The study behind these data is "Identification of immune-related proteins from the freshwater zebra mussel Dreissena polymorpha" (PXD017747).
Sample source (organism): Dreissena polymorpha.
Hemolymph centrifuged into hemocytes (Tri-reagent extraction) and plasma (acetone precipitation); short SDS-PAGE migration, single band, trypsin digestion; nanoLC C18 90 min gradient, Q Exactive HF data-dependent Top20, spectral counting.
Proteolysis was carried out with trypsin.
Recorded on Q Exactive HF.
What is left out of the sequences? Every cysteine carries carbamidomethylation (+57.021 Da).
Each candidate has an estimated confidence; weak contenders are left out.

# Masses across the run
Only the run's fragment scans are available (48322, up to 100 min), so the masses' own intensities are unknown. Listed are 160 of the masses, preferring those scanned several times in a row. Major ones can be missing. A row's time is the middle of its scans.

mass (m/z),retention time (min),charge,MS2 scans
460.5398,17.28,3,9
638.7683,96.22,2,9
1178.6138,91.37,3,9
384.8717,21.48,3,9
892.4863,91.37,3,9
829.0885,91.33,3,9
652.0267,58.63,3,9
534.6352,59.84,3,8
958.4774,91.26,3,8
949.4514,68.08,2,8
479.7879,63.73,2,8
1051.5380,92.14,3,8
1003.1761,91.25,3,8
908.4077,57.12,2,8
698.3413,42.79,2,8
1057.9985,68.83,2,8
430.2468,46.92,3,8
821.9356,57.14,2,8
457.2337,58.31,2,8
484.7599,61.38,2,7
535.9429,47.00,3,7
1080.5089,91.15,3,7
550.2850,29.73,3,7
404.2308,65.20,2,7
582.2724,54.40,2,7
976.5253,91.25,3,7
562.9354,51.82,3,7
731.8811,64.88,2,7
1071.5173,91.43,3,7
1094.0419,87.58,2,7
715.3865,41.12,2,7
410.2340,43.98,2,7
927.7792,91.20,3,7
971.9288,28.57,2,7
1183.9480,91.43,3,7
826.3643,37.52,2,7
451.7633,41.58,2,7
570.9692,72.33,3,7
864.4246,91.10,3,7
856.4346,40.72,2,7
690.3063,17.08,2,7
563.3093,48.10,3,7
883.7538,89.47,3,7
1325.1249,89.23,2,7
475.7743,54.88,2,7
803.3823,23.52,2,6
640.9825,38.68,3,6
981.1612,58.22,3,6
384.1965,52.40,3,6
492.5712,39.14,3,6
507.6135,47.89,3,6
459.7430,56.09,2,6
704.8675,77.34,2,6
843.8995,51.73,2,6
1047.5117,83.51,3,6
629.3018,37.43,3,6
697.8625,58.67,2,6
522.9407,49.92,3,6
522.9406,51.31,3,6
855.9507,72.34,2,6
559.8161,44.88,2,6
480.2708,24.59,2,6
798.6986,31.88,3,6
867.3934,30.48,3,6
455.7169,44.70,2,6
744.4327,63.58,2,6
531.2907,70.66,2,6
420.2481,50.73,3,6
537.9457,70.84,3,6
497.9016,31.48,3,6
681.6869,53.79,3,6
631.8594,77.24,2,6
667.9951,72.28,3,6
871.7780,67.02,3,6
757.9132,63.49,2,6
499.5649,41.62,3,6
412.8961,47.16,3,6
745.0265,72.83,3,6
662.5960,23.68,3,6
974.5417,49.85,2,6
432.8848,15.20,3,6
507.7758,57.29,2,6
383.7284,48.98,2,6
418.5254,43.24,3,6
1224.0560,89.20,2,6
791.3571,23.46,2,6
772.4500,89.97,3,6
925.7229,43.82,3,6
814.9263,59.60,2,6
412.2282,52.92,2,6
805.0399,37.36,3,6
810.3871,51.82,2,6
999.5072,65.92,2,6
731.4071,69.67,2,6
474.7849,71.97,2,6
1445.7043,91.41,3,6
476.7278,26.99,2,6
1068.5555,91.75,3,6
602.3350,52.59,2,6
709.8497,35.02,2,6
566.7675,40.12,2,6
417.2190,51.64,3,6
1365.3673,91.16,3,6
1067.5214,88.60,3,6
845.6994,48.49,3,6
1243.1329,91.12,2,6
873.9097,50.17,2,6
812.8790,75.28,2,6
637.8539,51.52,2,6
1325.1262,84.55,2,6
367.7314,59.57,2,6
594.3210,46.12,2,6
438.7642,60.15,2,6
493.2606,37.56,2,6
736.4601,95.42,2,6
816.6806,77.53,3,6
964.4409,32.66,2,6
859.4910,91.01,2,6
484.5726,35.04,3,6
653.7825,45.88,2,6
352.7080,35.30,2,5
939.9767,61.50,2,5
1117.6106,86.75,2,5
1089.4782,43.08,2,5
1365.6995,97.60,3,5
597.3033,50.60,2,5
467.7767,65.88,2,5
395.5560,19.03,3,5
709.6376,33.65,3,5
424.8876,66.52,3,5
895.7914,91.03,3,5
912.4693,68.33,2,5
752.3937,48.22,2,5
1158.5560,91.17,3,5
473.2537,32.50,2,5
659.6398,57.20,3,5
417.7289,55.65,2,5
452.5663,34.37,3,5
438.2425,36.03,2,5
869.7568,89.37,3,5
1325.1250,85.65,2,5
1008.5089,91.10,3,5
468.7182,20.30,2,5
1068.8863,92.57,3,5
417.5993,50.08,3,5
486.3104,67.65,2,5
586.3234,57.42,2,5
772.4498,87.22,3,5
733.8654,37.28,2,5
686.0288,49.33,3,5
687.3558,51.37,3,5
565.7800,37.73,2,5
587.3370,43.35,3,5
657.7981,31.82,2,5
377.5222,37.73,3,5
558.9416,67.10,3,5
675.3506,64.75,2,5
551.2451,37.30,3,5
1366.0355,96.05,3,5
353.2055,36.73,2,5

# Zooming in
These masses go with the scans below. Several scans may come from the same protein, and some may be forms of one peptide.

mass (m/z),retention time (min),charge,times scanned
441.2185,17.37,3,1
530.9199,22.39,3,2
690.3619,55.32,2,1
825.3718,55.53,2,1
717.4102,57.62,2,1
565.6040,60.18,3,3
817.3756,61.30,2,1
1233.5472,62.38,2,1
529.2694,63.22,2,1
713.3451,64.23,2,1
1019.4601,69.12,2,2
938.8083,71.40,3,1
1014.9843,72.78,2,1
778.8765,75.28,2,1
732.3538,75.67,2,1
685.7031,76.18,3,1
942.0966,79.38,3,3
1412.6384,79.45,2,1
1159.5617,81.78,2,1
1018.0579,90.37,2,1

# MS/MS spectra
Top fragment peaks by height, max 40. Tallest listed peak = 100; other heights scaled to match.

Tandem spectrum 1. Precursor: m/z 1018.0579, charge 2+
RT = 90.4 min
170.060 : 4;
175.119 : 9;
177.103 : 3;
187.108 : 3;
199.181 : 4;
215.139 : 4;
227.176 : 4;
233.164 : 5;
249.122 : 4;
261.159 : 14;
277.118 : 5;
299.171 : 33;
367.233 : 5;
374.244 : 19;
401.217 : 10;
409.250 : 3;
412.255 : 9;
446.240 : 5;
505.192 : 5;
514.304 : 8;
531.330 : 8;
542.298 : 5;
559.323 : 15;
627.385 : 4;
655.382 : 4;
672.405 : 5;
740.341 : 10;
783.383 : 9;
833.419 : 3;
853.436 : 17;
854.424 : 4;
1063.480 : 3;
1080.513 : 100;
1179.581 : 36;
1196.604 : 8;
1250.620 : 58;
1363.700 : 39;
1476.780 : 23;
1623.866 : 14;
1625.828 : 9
Marked peaks: 1080.513 y_10, 1250.620 y_12, 1363.700 y_13, 1179.581 y_11, 299.171 b_3, 1476.780 y_14, 374.244 internal LFL, 559.323 b_5, 1623.866 y_15, 261.159 internal LF, 412.255 b_4, 783.383 y_7, 175.119 y_1, 531.330 a_5, 277.118 internal EF, 542.298 b_5-NH3, 233.164 internal LF-CO, 672.405 b_6, 446.240 internal GQLF, 249.122 internal FT, 227.176 internal LI, 199.181 internal LI-CO, 655.382 b_6-NH3, 1063.480 y_10-NH3
Likeliest peptide: IGQLFLIAVPAEFTTMAGR
Confidence: secure

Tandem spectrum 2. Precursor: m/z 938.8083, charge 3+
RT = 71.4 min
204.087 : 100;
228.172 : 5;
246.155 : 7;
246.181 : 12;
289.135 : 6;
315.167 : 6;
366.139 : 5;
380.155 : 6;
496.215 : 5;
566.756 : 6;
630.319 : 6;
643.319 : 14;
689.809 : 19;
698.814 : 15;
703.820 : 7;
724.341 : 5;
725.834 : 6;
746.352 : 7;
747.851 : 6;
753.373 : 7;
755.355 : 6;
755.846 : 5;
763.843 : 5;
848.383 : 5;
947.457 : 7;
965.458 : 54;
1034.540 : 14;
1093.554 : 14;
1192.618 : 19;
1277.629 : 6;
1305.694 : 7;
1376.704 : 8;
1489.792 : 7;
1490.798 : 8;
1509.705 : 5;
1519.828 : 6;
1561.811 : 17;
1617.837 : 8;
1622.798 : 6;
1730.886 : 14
Marked peaks: 965.458 y_8, 1192.618 y_10, 689.809 b_11-H2O++, 698.814 b_11++, 1093.554 y_9, 246.181 y_2, 746.352 b_12-H2O++, 753.373 y_6, 1305.694 y_11, 947.457 y_8-H2O, 289.135 b_2, 755.355 b_12++, 566.756 b_9++, 1519.828 y_13, 1622.798 b_13, 1509.705 b_12, 228.172 y_2-H2O
Likeliest peptide: CKDDVYTHLYTLIVKPDNTYEVK
Confidence: probable

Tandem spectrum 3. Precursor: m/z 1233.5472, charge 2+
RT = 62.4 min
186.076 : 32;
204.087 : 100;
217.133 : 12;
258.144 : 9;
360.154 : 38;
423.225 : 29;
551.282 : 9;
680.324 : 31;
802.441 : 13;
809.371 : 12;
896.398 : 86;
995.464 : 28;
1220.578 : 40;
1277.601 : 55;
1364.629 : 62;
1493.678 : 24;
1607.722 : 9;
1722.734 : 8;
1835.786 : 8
Marked peaks: 896.398 y_7, 1364.629 y_12, 1277.601 y_11, 1220.578 y_10, 360.154 internal DPF, 680.324 y_5, 423.225 y_3, 995.464 y_8, 1493.678 y_13, 809.371 y_6, 551.282 y_4, 1607.722 y_14, 258.144 y_2-H2O, 1835.786 y_16
Likeliest peptide: VGDPFDNNNESGPQVSEEQFEK
Confidence: probable

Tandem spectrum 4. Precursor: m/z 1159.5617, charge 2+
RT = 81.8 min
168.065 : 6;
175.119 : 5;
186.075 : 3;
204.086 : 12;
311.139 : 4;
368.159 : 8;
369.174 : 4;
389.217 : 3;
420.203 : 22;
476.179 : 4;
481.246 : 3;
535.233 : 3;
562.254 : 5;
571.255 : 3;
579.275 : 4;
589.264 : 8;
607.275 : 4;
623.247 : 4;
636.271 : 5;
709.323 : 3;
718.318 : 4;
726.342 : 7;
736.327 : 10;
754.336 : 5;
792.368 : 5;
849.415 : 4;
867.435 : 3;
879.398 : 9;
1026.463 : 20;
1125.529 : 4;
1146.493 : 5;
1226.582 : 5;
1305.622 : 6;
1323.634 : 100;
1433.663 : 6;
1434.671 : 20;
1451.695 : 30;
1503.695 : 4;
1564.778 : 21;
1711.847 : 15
Marked peaks: 1323.634 y_12, 1451.695 y_13, 420.203 y_3, 1564.778 y_14, 1026.463 y_9, 1434.671 y_13-NH3, 1711.847 y_15, 736.327 b_7-H2O, 879.398 y_8, 589.264 b_6-H2O, 368.159 internal GYF, 726.342 y_13++, 1433.663 y_13-H2O, 1305.622 y_12-H2O, 175.119 y_1, 754.336 b_7, 636.271 y_5, 1226.582 y_11, 792.368 y_7, 607.275 b_6, 1125.529 y_10, 718.318 y_6-NH3, 311.139 internal YF, 579.275 a_6, 849.415 b_8-H2O, 369.174 b_4-H2O, 481.246 internal GYFI, 867.435 b_8, 535.233 y_4, 389.217 internal FIQ
Likeliest peptide: LGSEGYFIQPTVFSGVTDNMR
Confidence: secure

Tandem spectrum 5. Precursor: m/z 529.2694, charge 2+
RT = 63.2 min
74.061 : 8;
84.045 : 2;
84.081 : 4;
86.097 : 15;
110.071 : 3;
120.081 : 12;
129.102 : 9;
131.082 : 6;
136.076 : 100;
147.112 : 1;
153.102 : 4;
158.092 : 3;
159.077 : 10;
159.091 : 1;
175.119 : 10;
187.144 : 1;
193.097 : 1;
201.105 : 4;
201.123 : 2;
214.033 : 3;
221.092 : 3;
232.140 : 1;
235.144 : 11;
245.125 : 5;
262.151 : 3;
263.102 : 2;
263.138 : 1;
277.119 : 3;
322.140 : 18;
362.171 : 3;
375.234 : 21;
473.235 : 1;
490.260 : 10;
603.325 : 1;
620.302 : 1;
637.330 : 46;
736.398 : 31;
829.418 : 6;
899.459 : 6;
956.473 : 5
Marked peaks: 136.076 Imm-Y, 637.330 y_5, 736.398 y_6, 375.234 y_3, 322.140 b_3, 86.097 Imm-L/I, 120.081 Imm-F, 235.144 internal YV-CO, 159.077 b_2, 490.260 y_4, 175.119 y_1, 74.061 a_1, 131.082 a_2, 899.459 y_7, 245.125 y_2-NH3, 262.151 y_2, 362.171 internal VFD, 221.092 internal GY, 158.092 y_1-NH3, 263.102 internal FD, 201.123 internal LS, 620.302 y_5-NH3, 473.235 y_4-NH3, 193.097 internal GY-CO, 263.138 internal YV
Likeliest peptide: TGYVFDLSR
Confidence: secure

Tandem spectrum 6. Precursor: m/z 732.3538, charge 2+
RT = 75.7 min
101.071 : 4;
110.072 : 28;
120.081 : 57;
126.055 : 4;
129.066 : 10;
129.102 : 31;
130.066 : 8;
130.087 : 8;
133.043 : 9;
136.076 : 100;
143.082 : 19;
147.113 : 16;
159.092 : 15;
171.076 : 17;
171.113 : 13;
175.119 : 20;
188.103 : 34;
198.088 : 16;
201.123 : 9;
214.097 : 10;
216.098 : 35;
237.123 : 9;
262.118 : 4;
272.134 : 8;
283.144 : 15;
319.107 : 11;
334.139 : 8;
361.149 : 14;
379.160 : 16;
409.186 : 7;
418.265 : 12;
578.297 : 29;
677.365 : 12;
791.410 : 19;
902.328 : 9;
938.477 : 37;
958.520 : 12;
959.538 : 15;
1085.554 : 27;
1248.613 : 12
Marked peaks: 136.076 Imm-Y, 120.081 Imm-F, 938.477 y_8, 216.098 b_2, 188.103 a_2, 129.102 y_1-H2O, 578.297 y_5, 1085.554 y_9, 791.410 y_7, 198.088 b_2-H2O, 147.113 y_1, 379.160 b_3, 361.149 b_3-H2O, 1248.613 y_10, 418.265 y_4, 677.365 y_6, 319.107 internal CSA, 133.043 Imm-C(cam), 130.087 y_1-NH3, 409.186 internal FFN, 262.118 internal FN
Likeliest peptide: NTYFFNVCSALK
Confidence: secure

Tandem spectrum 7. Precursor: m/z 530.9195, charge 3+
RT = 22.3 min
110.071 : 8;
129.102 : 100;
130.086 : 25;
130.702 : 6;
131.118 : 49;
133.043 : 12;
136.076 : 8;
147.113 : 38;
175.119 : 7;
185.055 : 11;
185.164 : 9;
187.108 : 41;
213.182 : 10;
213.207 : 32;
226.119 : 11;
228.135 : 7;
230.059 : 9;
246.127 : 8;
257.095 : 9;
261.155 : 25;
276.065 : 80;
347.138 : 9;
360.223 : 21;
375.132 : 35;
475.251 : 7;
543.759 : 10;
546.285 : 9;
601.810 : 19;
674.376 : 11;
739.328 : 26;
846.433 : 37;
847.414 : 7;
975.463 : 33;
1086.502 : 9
Marked peaks: 129.102 y_1-H2O, 147.113 y_1, 846.433 y_8, 375.132 internal CDV, 975.463 y_9, 739.328 y_13++, 130.086 y_1-NH3, 261.155 y_2, 360.223 y_3, 601.810 y_11++, 133.043 Imm-C(cam), 674.376 y_6, 543.759 y_10-NH3++, 1086.502 y_10-NH3, 546.285 y_5, 246.127 a_2, 475.251 y_4
Likeliest peptide: ICDVQEGDKADVNK
Confidence: secure

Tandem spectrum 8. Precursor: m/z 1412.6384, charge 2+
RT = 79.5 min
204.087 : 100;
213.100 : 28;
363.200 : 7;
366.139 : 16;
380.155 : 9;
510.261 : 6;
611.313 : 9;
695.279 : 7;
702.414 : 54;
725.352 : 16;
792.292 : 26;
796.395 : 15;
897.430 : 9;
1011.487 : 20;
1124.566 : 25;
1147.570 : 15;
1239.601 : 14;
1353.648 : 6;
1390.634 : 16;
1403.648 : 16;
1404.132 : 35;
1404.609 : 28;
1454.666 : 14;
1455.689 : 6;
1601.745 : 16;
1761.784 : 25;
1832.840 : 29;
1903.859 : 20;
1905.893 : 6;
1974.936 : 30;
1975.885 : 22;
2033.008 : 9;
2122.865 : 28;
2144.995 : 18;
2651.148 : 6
Marked peaks: 1974.936 y_18, 1832.840 y_16, 1124.566 y_10, 1761.784 y_15, 1011.487 y_9, 1903.859 y_17, 2144.995 y_20, 725.352 y_6, 1403.648 precursor-NH3++, 1601.745 y_14, 796.395 y_7, 1239.601 y_11, 1454.666 y_13, 897.430 y_8, 611.313 y_5, 363.200 y_3, 510.261 y_4, 1353.648 y_12
Likeliest peptide: ANDTNYGLAAACFTNDLNTANTFTSR isolated at M+1
Confidence: probable

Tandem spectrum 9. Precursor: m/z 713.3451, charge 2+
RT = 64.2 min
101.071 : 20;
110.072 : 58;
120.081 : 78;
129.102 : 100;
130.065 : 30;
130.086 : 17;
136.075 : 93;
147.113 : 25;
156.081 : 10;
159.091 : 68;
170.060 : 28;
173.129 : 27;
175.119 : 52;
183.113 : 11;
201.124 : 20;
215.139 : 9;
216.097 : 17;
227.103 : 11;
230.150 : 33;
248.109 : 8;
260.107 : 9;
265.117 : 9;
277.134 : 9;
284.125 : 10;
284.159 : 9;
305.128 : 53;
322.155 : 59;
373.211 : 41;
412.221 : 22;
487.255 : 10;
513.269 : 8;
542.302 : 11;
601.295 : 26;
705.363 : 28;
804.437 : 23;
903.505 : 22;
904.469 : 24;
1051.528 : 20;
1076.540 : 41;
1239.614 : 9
Marked peaks: 129.102 y_1-H2O, 136.075 Imm-Y, 120.081 Imm-F, 159.091 Imm-W, 322.155 a_2, 1076.540 y_9, 373.211 y_3, 601.295 y_5, 147.113 y_1, 130.086 y_1-NH3, 216.097 internal TN, 227.103 internal PE, 487.255 y_4, 1239.614 y_10, 265.117 internal YT
Likeliest peptide: WYTNFINNPEK
Confidence: secure

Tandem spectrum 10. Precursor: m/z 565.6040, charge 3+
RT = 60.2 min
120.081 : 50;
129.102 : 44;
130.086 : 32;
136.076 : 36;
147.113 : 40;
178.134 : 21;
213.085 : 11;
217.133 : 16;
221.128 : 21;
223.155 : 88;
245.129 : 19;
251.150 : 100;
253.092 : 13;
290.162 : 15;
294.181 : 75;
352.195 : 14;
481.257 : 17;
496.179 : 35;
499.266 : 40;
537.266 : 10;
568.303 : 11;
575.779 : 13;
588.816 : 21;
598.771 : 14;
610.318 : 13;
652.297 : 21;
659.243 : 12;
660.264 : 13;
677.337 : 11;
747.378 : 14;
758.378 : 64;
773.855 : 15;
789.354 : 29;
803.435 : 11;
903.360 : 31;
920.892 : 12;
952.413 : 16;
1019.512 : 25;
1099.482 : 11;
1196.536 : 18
Marked peaks: 251.150 b_2, 223.155 a_2, 294.181 y_2, 120.081 Imm-F, 129.102 y_1-H2O, 499.266 b_4, 147.113 y_1, 136.076 Imm-Y, 496.179 internal HDQD, 130.086 y_1-NH3, 789.354 y_6, 652.297 y_5, 245.129 internal FP, 1196.536 y_9, 481.257 b_4-H2O, 952.413 y_7, 217.133 internal FP-CO, 598.771 y_9++, 352.195 b_3, 253.092 internal HD, 1099.482 y_8, 537.266 y_4
Likeliest peptide: HLTFPFYHDQDFK
Confidence: favoured

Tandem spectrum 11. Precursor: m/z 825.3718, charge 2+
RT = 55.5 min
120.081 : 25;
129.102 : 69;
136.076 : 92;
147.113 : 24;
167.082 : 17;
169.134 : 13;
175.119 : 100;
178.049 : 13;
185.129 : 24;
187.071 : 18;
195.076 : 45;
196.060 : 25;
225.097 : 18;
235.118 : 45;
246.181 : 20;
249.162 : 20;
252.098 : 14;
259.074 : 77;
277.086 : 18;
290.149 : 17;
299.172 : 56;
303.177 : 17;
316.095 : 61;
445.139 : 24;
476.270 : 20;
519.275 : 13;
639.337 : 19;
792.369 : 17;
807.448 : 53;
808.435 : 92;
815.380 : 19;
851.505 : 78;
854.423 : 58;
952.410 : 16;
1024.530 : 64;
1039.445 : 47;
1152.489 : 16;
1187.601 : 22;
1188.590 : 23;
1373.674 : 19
Marked peaks: 136.076 Imm-Y, 259.074 b_2-H2O, 129.102 y_1-H2O, 1024.530 y_9, 316.095 b_3-H2O, 854.423 y_7, 147.113 y_1, 445.139 b_4-H2O, 1187.601 y_10, 476.270 y_4, 246.181 y_2, 639.337 y_5, 1373.674 y_12, 277.086 b_2
Likeliest peptide: EM[Oxidation]GEYGLSQYTEVK
Confidence: secure

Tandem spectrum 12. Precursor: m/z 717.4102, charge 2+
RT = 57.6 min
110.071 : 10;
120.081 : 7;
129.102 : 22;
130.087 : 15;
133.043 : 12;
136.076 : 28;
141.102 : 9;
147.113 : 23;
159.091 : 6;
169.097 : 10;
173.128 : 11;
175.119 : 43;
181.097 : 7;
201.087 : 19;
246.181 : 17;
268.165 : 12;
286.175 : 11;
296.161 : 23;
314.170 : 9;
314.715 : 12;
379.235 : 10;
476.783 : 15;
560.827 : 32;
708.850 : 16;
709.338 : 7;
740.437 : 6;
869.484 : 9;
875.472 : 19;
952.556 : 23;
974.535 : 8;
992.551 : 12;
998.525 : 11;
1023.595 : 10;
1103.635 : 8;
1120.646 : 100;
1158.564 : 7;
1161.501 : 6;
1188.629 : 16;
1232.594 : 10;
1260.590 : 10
Marked peaks: 1120.646 y_10, 560.827 y_10++, 147.113 y_1, 296.161 b_3-H2O, 952.556 y_8, 129.102 y_1-H2O, 201.087 b_2, 246.181 y_2, 1188.629 b_11, 130.087 y_1-NH3, 476.783 y_8++, 286.175 a_3, 379.235 internal IPAP, 169.097 internal PA, 1023.595 y_9, 141.102 internal PA-CO, 314.170 b_3
Likeliest peptide: [Acetyl]-ASIPAPIRNPEVK
Confidence: secure

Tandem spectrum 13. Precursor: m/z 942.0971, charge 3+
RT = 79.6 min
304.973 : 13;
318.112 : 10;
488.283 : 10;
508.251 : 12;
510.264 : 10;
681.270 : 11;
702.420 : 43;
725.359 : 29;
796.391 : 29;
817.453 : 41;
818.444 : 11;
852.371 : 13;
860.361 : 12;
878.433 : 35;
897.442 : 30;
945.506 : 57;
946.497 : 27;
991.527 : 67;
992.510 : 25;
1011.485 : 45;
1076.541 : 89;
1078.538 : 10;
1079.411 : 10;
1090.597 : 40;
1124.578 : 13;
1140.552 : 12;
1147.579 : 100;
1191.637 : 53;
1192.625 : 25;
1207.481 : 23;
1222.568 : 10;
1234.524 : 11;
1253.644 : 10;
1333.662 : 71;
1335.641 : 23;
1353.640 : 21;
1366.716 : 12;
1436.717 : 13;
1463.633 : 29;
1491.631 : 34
Marked peaks: 1011.485 y_9, 897.442 y_8, 796.391 y_7, 725.359 y_6, 1335.641 y_12-H2O, 1353.640 y_12, 1124.578 y_10, 1222.568 y_11-NH3, 510.264 y_4
Likeliest peptide: ANDTNYGLAAACFTNDLNTANTFTSR isolated at M+1
Confidence: probable

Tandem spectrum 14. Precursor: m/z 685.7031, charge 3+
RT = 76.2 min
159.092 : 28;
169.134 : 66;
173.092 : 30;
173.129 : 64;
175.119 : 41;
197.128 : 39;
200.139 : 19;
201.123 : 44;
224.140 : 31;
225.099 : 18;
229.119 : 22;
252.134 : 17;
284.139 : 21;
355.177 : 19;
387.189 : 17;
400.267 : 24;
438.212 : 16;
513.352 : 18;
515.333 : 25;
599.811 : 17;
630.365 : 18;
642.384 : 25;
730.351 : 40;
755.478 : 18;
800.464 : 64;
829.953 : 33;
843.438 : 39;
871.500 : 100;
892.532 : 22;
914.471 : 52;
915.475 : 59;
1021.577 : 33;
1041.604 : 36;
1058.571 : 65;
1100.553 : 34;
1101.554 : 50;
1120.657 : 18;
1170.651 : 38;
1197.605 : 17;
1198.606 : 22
Marked peaks: 175.119 y_1, 829.953 y_13++, 1021.577 y_8, 173.092 a_2, 642.384 y_5, 400.267 y_3, 892.532 y_7, 755.478 y_6, 1120.657 y_9, 513.352 y_4
Likeliest peptide: AEPVLDFYVEHLELPKR
Confidence: secure
Likely interfering peptide: TVEGIAGLDINIR (2+), giving 201.123 b_2, 387.189 b_4, 515.333 y_4, 800.464 y_7, 871.500 y_8, 1041.604 y_10, 1170.651 y_11

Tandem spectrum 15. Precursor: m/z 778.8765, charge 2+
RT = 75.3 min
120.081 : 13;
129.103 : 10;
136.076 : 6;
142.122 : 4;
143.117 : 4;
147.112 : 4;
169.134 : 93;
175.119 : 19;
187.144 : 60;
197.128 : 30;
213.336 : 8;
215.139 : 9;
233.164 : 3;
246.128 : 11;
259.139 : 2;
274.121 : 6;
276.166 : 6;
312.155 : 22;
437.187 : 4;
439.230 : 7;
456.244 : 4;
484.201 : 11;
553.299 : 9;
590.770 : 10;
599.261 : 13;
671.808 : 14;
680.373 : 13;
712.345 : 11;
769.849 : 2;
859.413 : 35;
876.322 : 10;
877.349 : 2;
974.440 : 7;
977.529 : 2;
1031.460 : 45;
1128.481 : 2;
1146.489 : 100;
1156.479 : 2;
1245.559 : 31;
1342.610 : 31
Marked peaks: 1146.489 y_9, 187.144 a_2, 1031.460 y_8, 859.413 y_6, 1245.559 y_10, 1342.610 y_11, 197.128 b_2-H2O, 312.155 internal PVD, 175.119 y_1, 671.808 y_11++, 599.261 y_4, 120.081 Imm-F, 246.128 internal LC-CO, 712.345 y_5, 484.201 internal PVDGD, 215.139 b_2, 974.440 y_7, 439.230 y_3, 274.121 internal LC, 276.166 y_2, 136.076 Imm-Y, 437.187 internal LCY, 259.139 y_2-NH3, 1128.481 y_9-H2O
Likeliest peptide: TIPVDGDFLCYTR
Confidence: secure

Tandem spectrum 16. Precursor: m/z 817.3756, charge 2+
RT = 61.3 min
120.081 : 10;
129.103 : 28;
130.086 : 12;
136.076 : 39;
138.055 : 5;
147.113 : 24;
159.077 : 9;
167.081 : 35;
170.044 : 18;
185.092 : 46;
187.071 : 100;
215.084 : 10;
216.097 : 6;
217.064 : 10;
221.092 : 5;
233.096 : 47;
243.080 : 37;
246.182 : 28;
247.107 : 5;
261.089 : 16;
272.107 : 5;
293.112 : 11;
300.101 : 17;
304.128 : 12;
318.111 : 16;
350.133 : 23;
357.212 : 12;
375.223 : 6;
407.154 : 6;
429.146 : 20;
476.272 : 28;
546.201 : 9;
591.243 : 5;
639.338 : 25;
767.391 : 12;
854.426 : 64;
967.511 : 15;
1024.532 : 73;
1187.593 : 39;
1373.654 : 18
Relative to scan 11, this peptide measures about 15.99 Da lighter. Recurring here: that scan's y_1, y_2, y_4, y_5, y_7, y_9, y_10 and y_12. Moved by the same mass: that scan's b_2 to 261.089.
Marked peaks: 187.071 internal GE, 1024.532 y_9, 854.426 y_7, 233.096 a_2, 1187.593 y_10, 136.076 Imm-Y, 243.080 b_2-H2O, 129.103 y_1-H2O, 476.272 y_4, 246.182 y_2, 639.338 y_5, 147.113 y_1, 350.133 internal GEY, 429.146 b_4-H2O, 1373.654 y_12, 300.101 b_3-H2O, 318.111 b_3, 261.089 b_2, 967.511 y_8, 357.212 y_3-H2O, 767.391 y_6, 130.086 y_1-NH3, 293.112 internal EY, 159.077 internal GE-CO, 375.223 y_3, 407.154 internal GEYG, 216.097 internal SQ, 221.092 internal YG
Likeliest peptide: EMGEYGLSQYTEVK
Confidence: secure

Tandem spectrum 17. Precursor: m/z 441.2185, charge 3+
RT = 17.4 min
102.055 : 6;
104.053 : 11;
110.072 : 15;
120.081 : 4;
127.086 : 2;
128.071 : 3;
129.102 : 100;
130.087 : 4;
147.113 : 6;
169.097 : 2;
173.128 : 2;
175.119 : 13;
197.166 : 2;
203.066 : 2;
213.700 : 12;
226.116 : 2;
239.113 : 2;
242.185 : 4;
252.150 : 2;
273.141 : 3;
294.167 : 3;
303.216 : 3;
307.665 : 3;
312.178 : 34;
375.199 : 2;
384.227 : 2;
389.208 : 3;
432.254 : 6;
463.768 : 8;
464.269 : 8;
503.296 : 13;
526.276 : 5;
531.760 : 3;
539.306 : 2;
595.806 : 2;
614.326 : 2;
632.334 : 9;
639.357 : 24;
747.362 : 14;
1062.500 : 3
Marked peaks: 129.102 y_1-H2O, 747.362 y_6, 503.296 y_4, 104.053 Imm-M, 632.334 y_5, 432.254 y_3, 102.055 Imm-E, 147.113 y_1, 130.087 y_1-NH3, 1062.500 y_9, 303.216 y_2, 531.760 y_9++, 307.665 y_5-H2O++, 252.150 y_4++, 595.806 y_10++, 614.326 y_5-H2O
Likeliest peptide: MKDSLDEAERK
Confidence: secure

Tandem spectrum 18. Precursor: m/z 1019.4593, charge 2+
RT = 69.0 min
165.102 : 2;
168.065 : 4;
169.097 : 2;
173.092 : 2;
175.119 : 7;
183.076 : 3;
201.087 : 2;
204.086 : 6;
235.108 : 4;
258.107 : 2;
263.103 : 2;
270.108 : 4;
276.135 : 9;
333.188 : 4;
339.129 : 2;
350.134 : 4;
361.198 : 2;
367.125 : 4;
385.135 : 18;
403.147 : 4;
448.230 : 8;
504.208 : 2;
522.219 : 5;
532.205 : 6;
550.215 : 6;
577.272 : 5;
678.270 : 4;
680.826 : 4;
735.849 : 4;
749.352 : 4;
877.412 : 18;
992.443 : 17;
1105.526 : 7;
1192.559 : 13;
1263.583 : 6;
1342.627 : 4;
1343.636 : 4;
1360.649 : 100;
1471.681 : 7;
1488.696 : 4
Marked peaks: 1360.649 y_12, 877.412 y_7, 385.135 b_4-H2O, 992.443 y_8, 1192.559 y_10, 276.135 internal FQ, 448.230 y_3, 1105.526 y_9, 1471.681 y_13-NH3, 175.119 y_1, 1263.583 y_11, 532.205 b_5-H2O, 550.215 b_5, 577.272 y_4, 522.219 a_5, 1343.636 y_12-NH3, 270.108 b_3-H2O, 749.352 y_6, 403.147 b_4, 678.270 b_6, 680.826 y_12++, 350.134 internal SDF, 1488.696 y_13, 235.108 internal DF-CO, 1342.627 y_12-H2O, 735.849 y_13-H2O++, 183.076 b_2-H2O, 263.103 internal DF, 201.087 b_2, 169.097 internal PA, 361.198 y_2, 173.092 a_2
Likeliest peptide: EASDFQPASIDQTAESWR
Confidence: secure

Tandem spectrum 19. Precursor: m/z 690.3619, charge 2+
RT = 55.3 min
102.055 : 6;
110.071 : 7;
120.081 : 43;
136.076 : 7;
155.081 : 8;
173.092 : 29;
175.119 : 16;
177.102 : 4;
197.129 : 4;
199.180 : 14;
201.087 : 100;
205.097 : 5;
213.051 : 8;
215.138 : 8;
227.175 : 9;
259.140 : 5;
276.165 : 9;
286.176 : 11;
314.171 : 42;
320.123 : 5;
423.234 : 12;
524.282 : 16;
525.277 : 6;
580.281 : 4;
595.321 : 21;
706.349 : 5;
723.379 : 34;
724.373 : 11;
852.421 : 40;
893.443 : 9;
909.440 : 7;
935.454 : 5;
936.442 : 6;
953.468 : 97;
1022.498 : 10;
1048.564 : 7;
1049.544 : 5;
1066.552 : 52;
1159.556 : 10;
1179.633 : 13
Marked peaks: 201.087 b_2, 953.468 y_8, 1066.552 y_9, 120.081 Imm-F, 314.171 b_3, 852.421 y_7, 723.379 y_6, 173.092 a_2, 595.321 y_5, 175.119 y_1, 524.282 y_4, 199.180 internal IL-CO, 1179.633 y_10, 423.234 y_3, 286.176 a_3, 227.175 internal IL, 276.165 y_2, 215.138 internal LT, 102.055 Imm-E, 936.442 y_8-NH3, 259.140 y_2-NH3, 706.349 y_6-NH3, 935.454 y_8-H2O, 197.129 internal LT-H2O
Likeliest peptide: AEILTEQATFTR
Confidence: favoured

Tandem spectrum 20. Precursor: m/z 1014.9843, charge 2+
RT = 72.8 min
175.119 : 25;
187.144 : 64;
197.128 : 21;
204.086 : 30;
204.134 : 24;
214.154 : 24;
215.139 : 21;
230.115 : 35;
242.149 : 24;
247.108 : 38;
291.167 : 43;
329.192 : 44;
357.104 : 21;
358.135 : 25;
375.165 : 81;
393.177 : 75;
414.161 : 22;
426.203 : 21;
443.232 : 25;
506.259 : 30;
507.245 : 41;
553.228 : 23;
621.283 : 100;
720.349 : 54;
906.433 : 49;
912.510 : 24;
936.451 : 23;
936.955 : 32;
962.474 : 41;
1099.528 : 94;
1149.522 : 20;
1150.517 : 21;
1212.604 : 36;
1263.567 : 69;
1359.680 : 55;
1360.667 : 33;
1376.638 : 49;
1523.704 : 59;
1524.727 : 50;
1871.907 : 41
Marked peaks: 621.283 y_6, 375.165 b_3-H2O, 393.177 b_3, 1263.567 y_11, 1523.704 y_13, 720.349 y_7, 906.433 y_8, 1376.638 y_12, 291.167 y_3, 507.245 y_5, 247.108 b_2-H2O, 230.115 internal TQ, 506.259 b_4, 358.135 internal NNE, 204.134 y_2, 242.149 internal QI, 214.154 internal QI-CO, 1150.517 y_10 isotope, 1149.522 y_10
Likeliest peptide: YTQIFINNEWVNSESGK
Confidence: secure

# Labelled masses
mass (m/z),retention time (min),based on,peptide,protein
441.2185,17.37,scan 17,MKDSLDEAERK,Calreticulin (A0A9D4RI67)
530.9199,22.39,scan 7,ICDVQEGDKADVNK,Aldehyde dehydrogenase (A0A9D4GH85)
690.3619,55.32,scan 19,AEILTEQATFTR (uncertain),-
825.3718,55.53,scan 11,EM[Oxidation]GEYGLSQYTEVK,Aldehyde dehydrogenase (A0A9D4GH85)
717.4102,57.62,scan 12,[Acetyl]-ASIPAPIRNPEVK,Aldehyde dehydrogenase (A0A9D4GH85)
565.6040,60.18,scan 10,HLTFPFYHDQDFK (uncertain),-
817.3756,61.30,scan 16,EMGEYGLSQYTEVK,Aldehyde dehydrogenase (A0A9D4GH85)
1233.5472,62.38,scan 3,VGDPFDNNNESGPQVSEEQFEK,Aldehyde dehydrogenase (A0A9D4GH85)
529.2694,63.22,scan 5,TGYVFDLSR,MRH domain-containing protein (A0A9D4HRB5)
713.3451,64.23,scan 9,WYTNFINNPEK,TROVE domain-containing protein (A0A9D4LG75)
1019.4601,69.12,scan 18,EASDFQPASIDQTAESWR,F-actin-capping protein subunit alpha (A0A9D4GM09)
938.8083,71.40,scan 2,CKDDVYTHLYTLIVKPDNTYEVK,Calreticulin (A0A9D4RI67)
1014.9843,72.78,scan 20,YTQIFINNEWVNSESGK,Aldehyde dehydrogenase (A0A9D4GH85)
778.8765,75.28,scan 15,TIPVDGDFLCYTR,Aldehyde dehydrogenase (A0A9D4GH85)
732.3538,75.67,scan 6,NTYFFNVCSALK,MRH domain-containing protein (A0A9D4HRB5)
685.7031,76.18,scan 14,AEPVLDFYVEHLELPKR,Calsyntenin C-terminal domain-containing protein (A0A9D4DAD5)
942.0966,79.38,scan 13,ANDTNYGLAAACFTNDLNTANTFTSR isolated at M+1,Aldehyde dehydrogenase (A0A9D4GH85)
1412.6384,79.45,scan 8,ANDTNYGLAAACFTNDLNTANTFTSR isolated at M+1,Aldehyde dehydrogenase (A0A9D4GH85)
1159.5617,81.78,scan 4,LGSEGYFIQPTVFSGVTDNMR,Aldehyde dehydrogenase (A0A9D4GH85)
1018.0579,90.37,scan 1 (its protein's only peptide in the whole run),IGQLFLIAVPAEFTTMAGR,Neutral ceramidase (A0A9D4RM88) (rests on one peptide)

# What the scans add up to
- Scans 2 and 17: 2 peptides of Calreticulin (DPMN_030533, A0A9D4RI67). These scans cover residues 164-186 and 358-368 of its 416 residues.
- Scans 3, 4, 7, 8, 11, 12, 13, 15, 16 and 20: 8 peptides of Aldehyde dehydrogenase (DPMN_143499, A0A9D4GH85). These scans cover residues 2-31, 44-57, 139-151, 327-348, 370-390, 416-441 and 472-485 of its 495 residues.
- Scans 5 and 6: 2 peptides of MRH domain-containing protein (DPMN_052480, A0A9D4HRB5). These scans cover residues 110-118 and 564-575 of its 971 residues.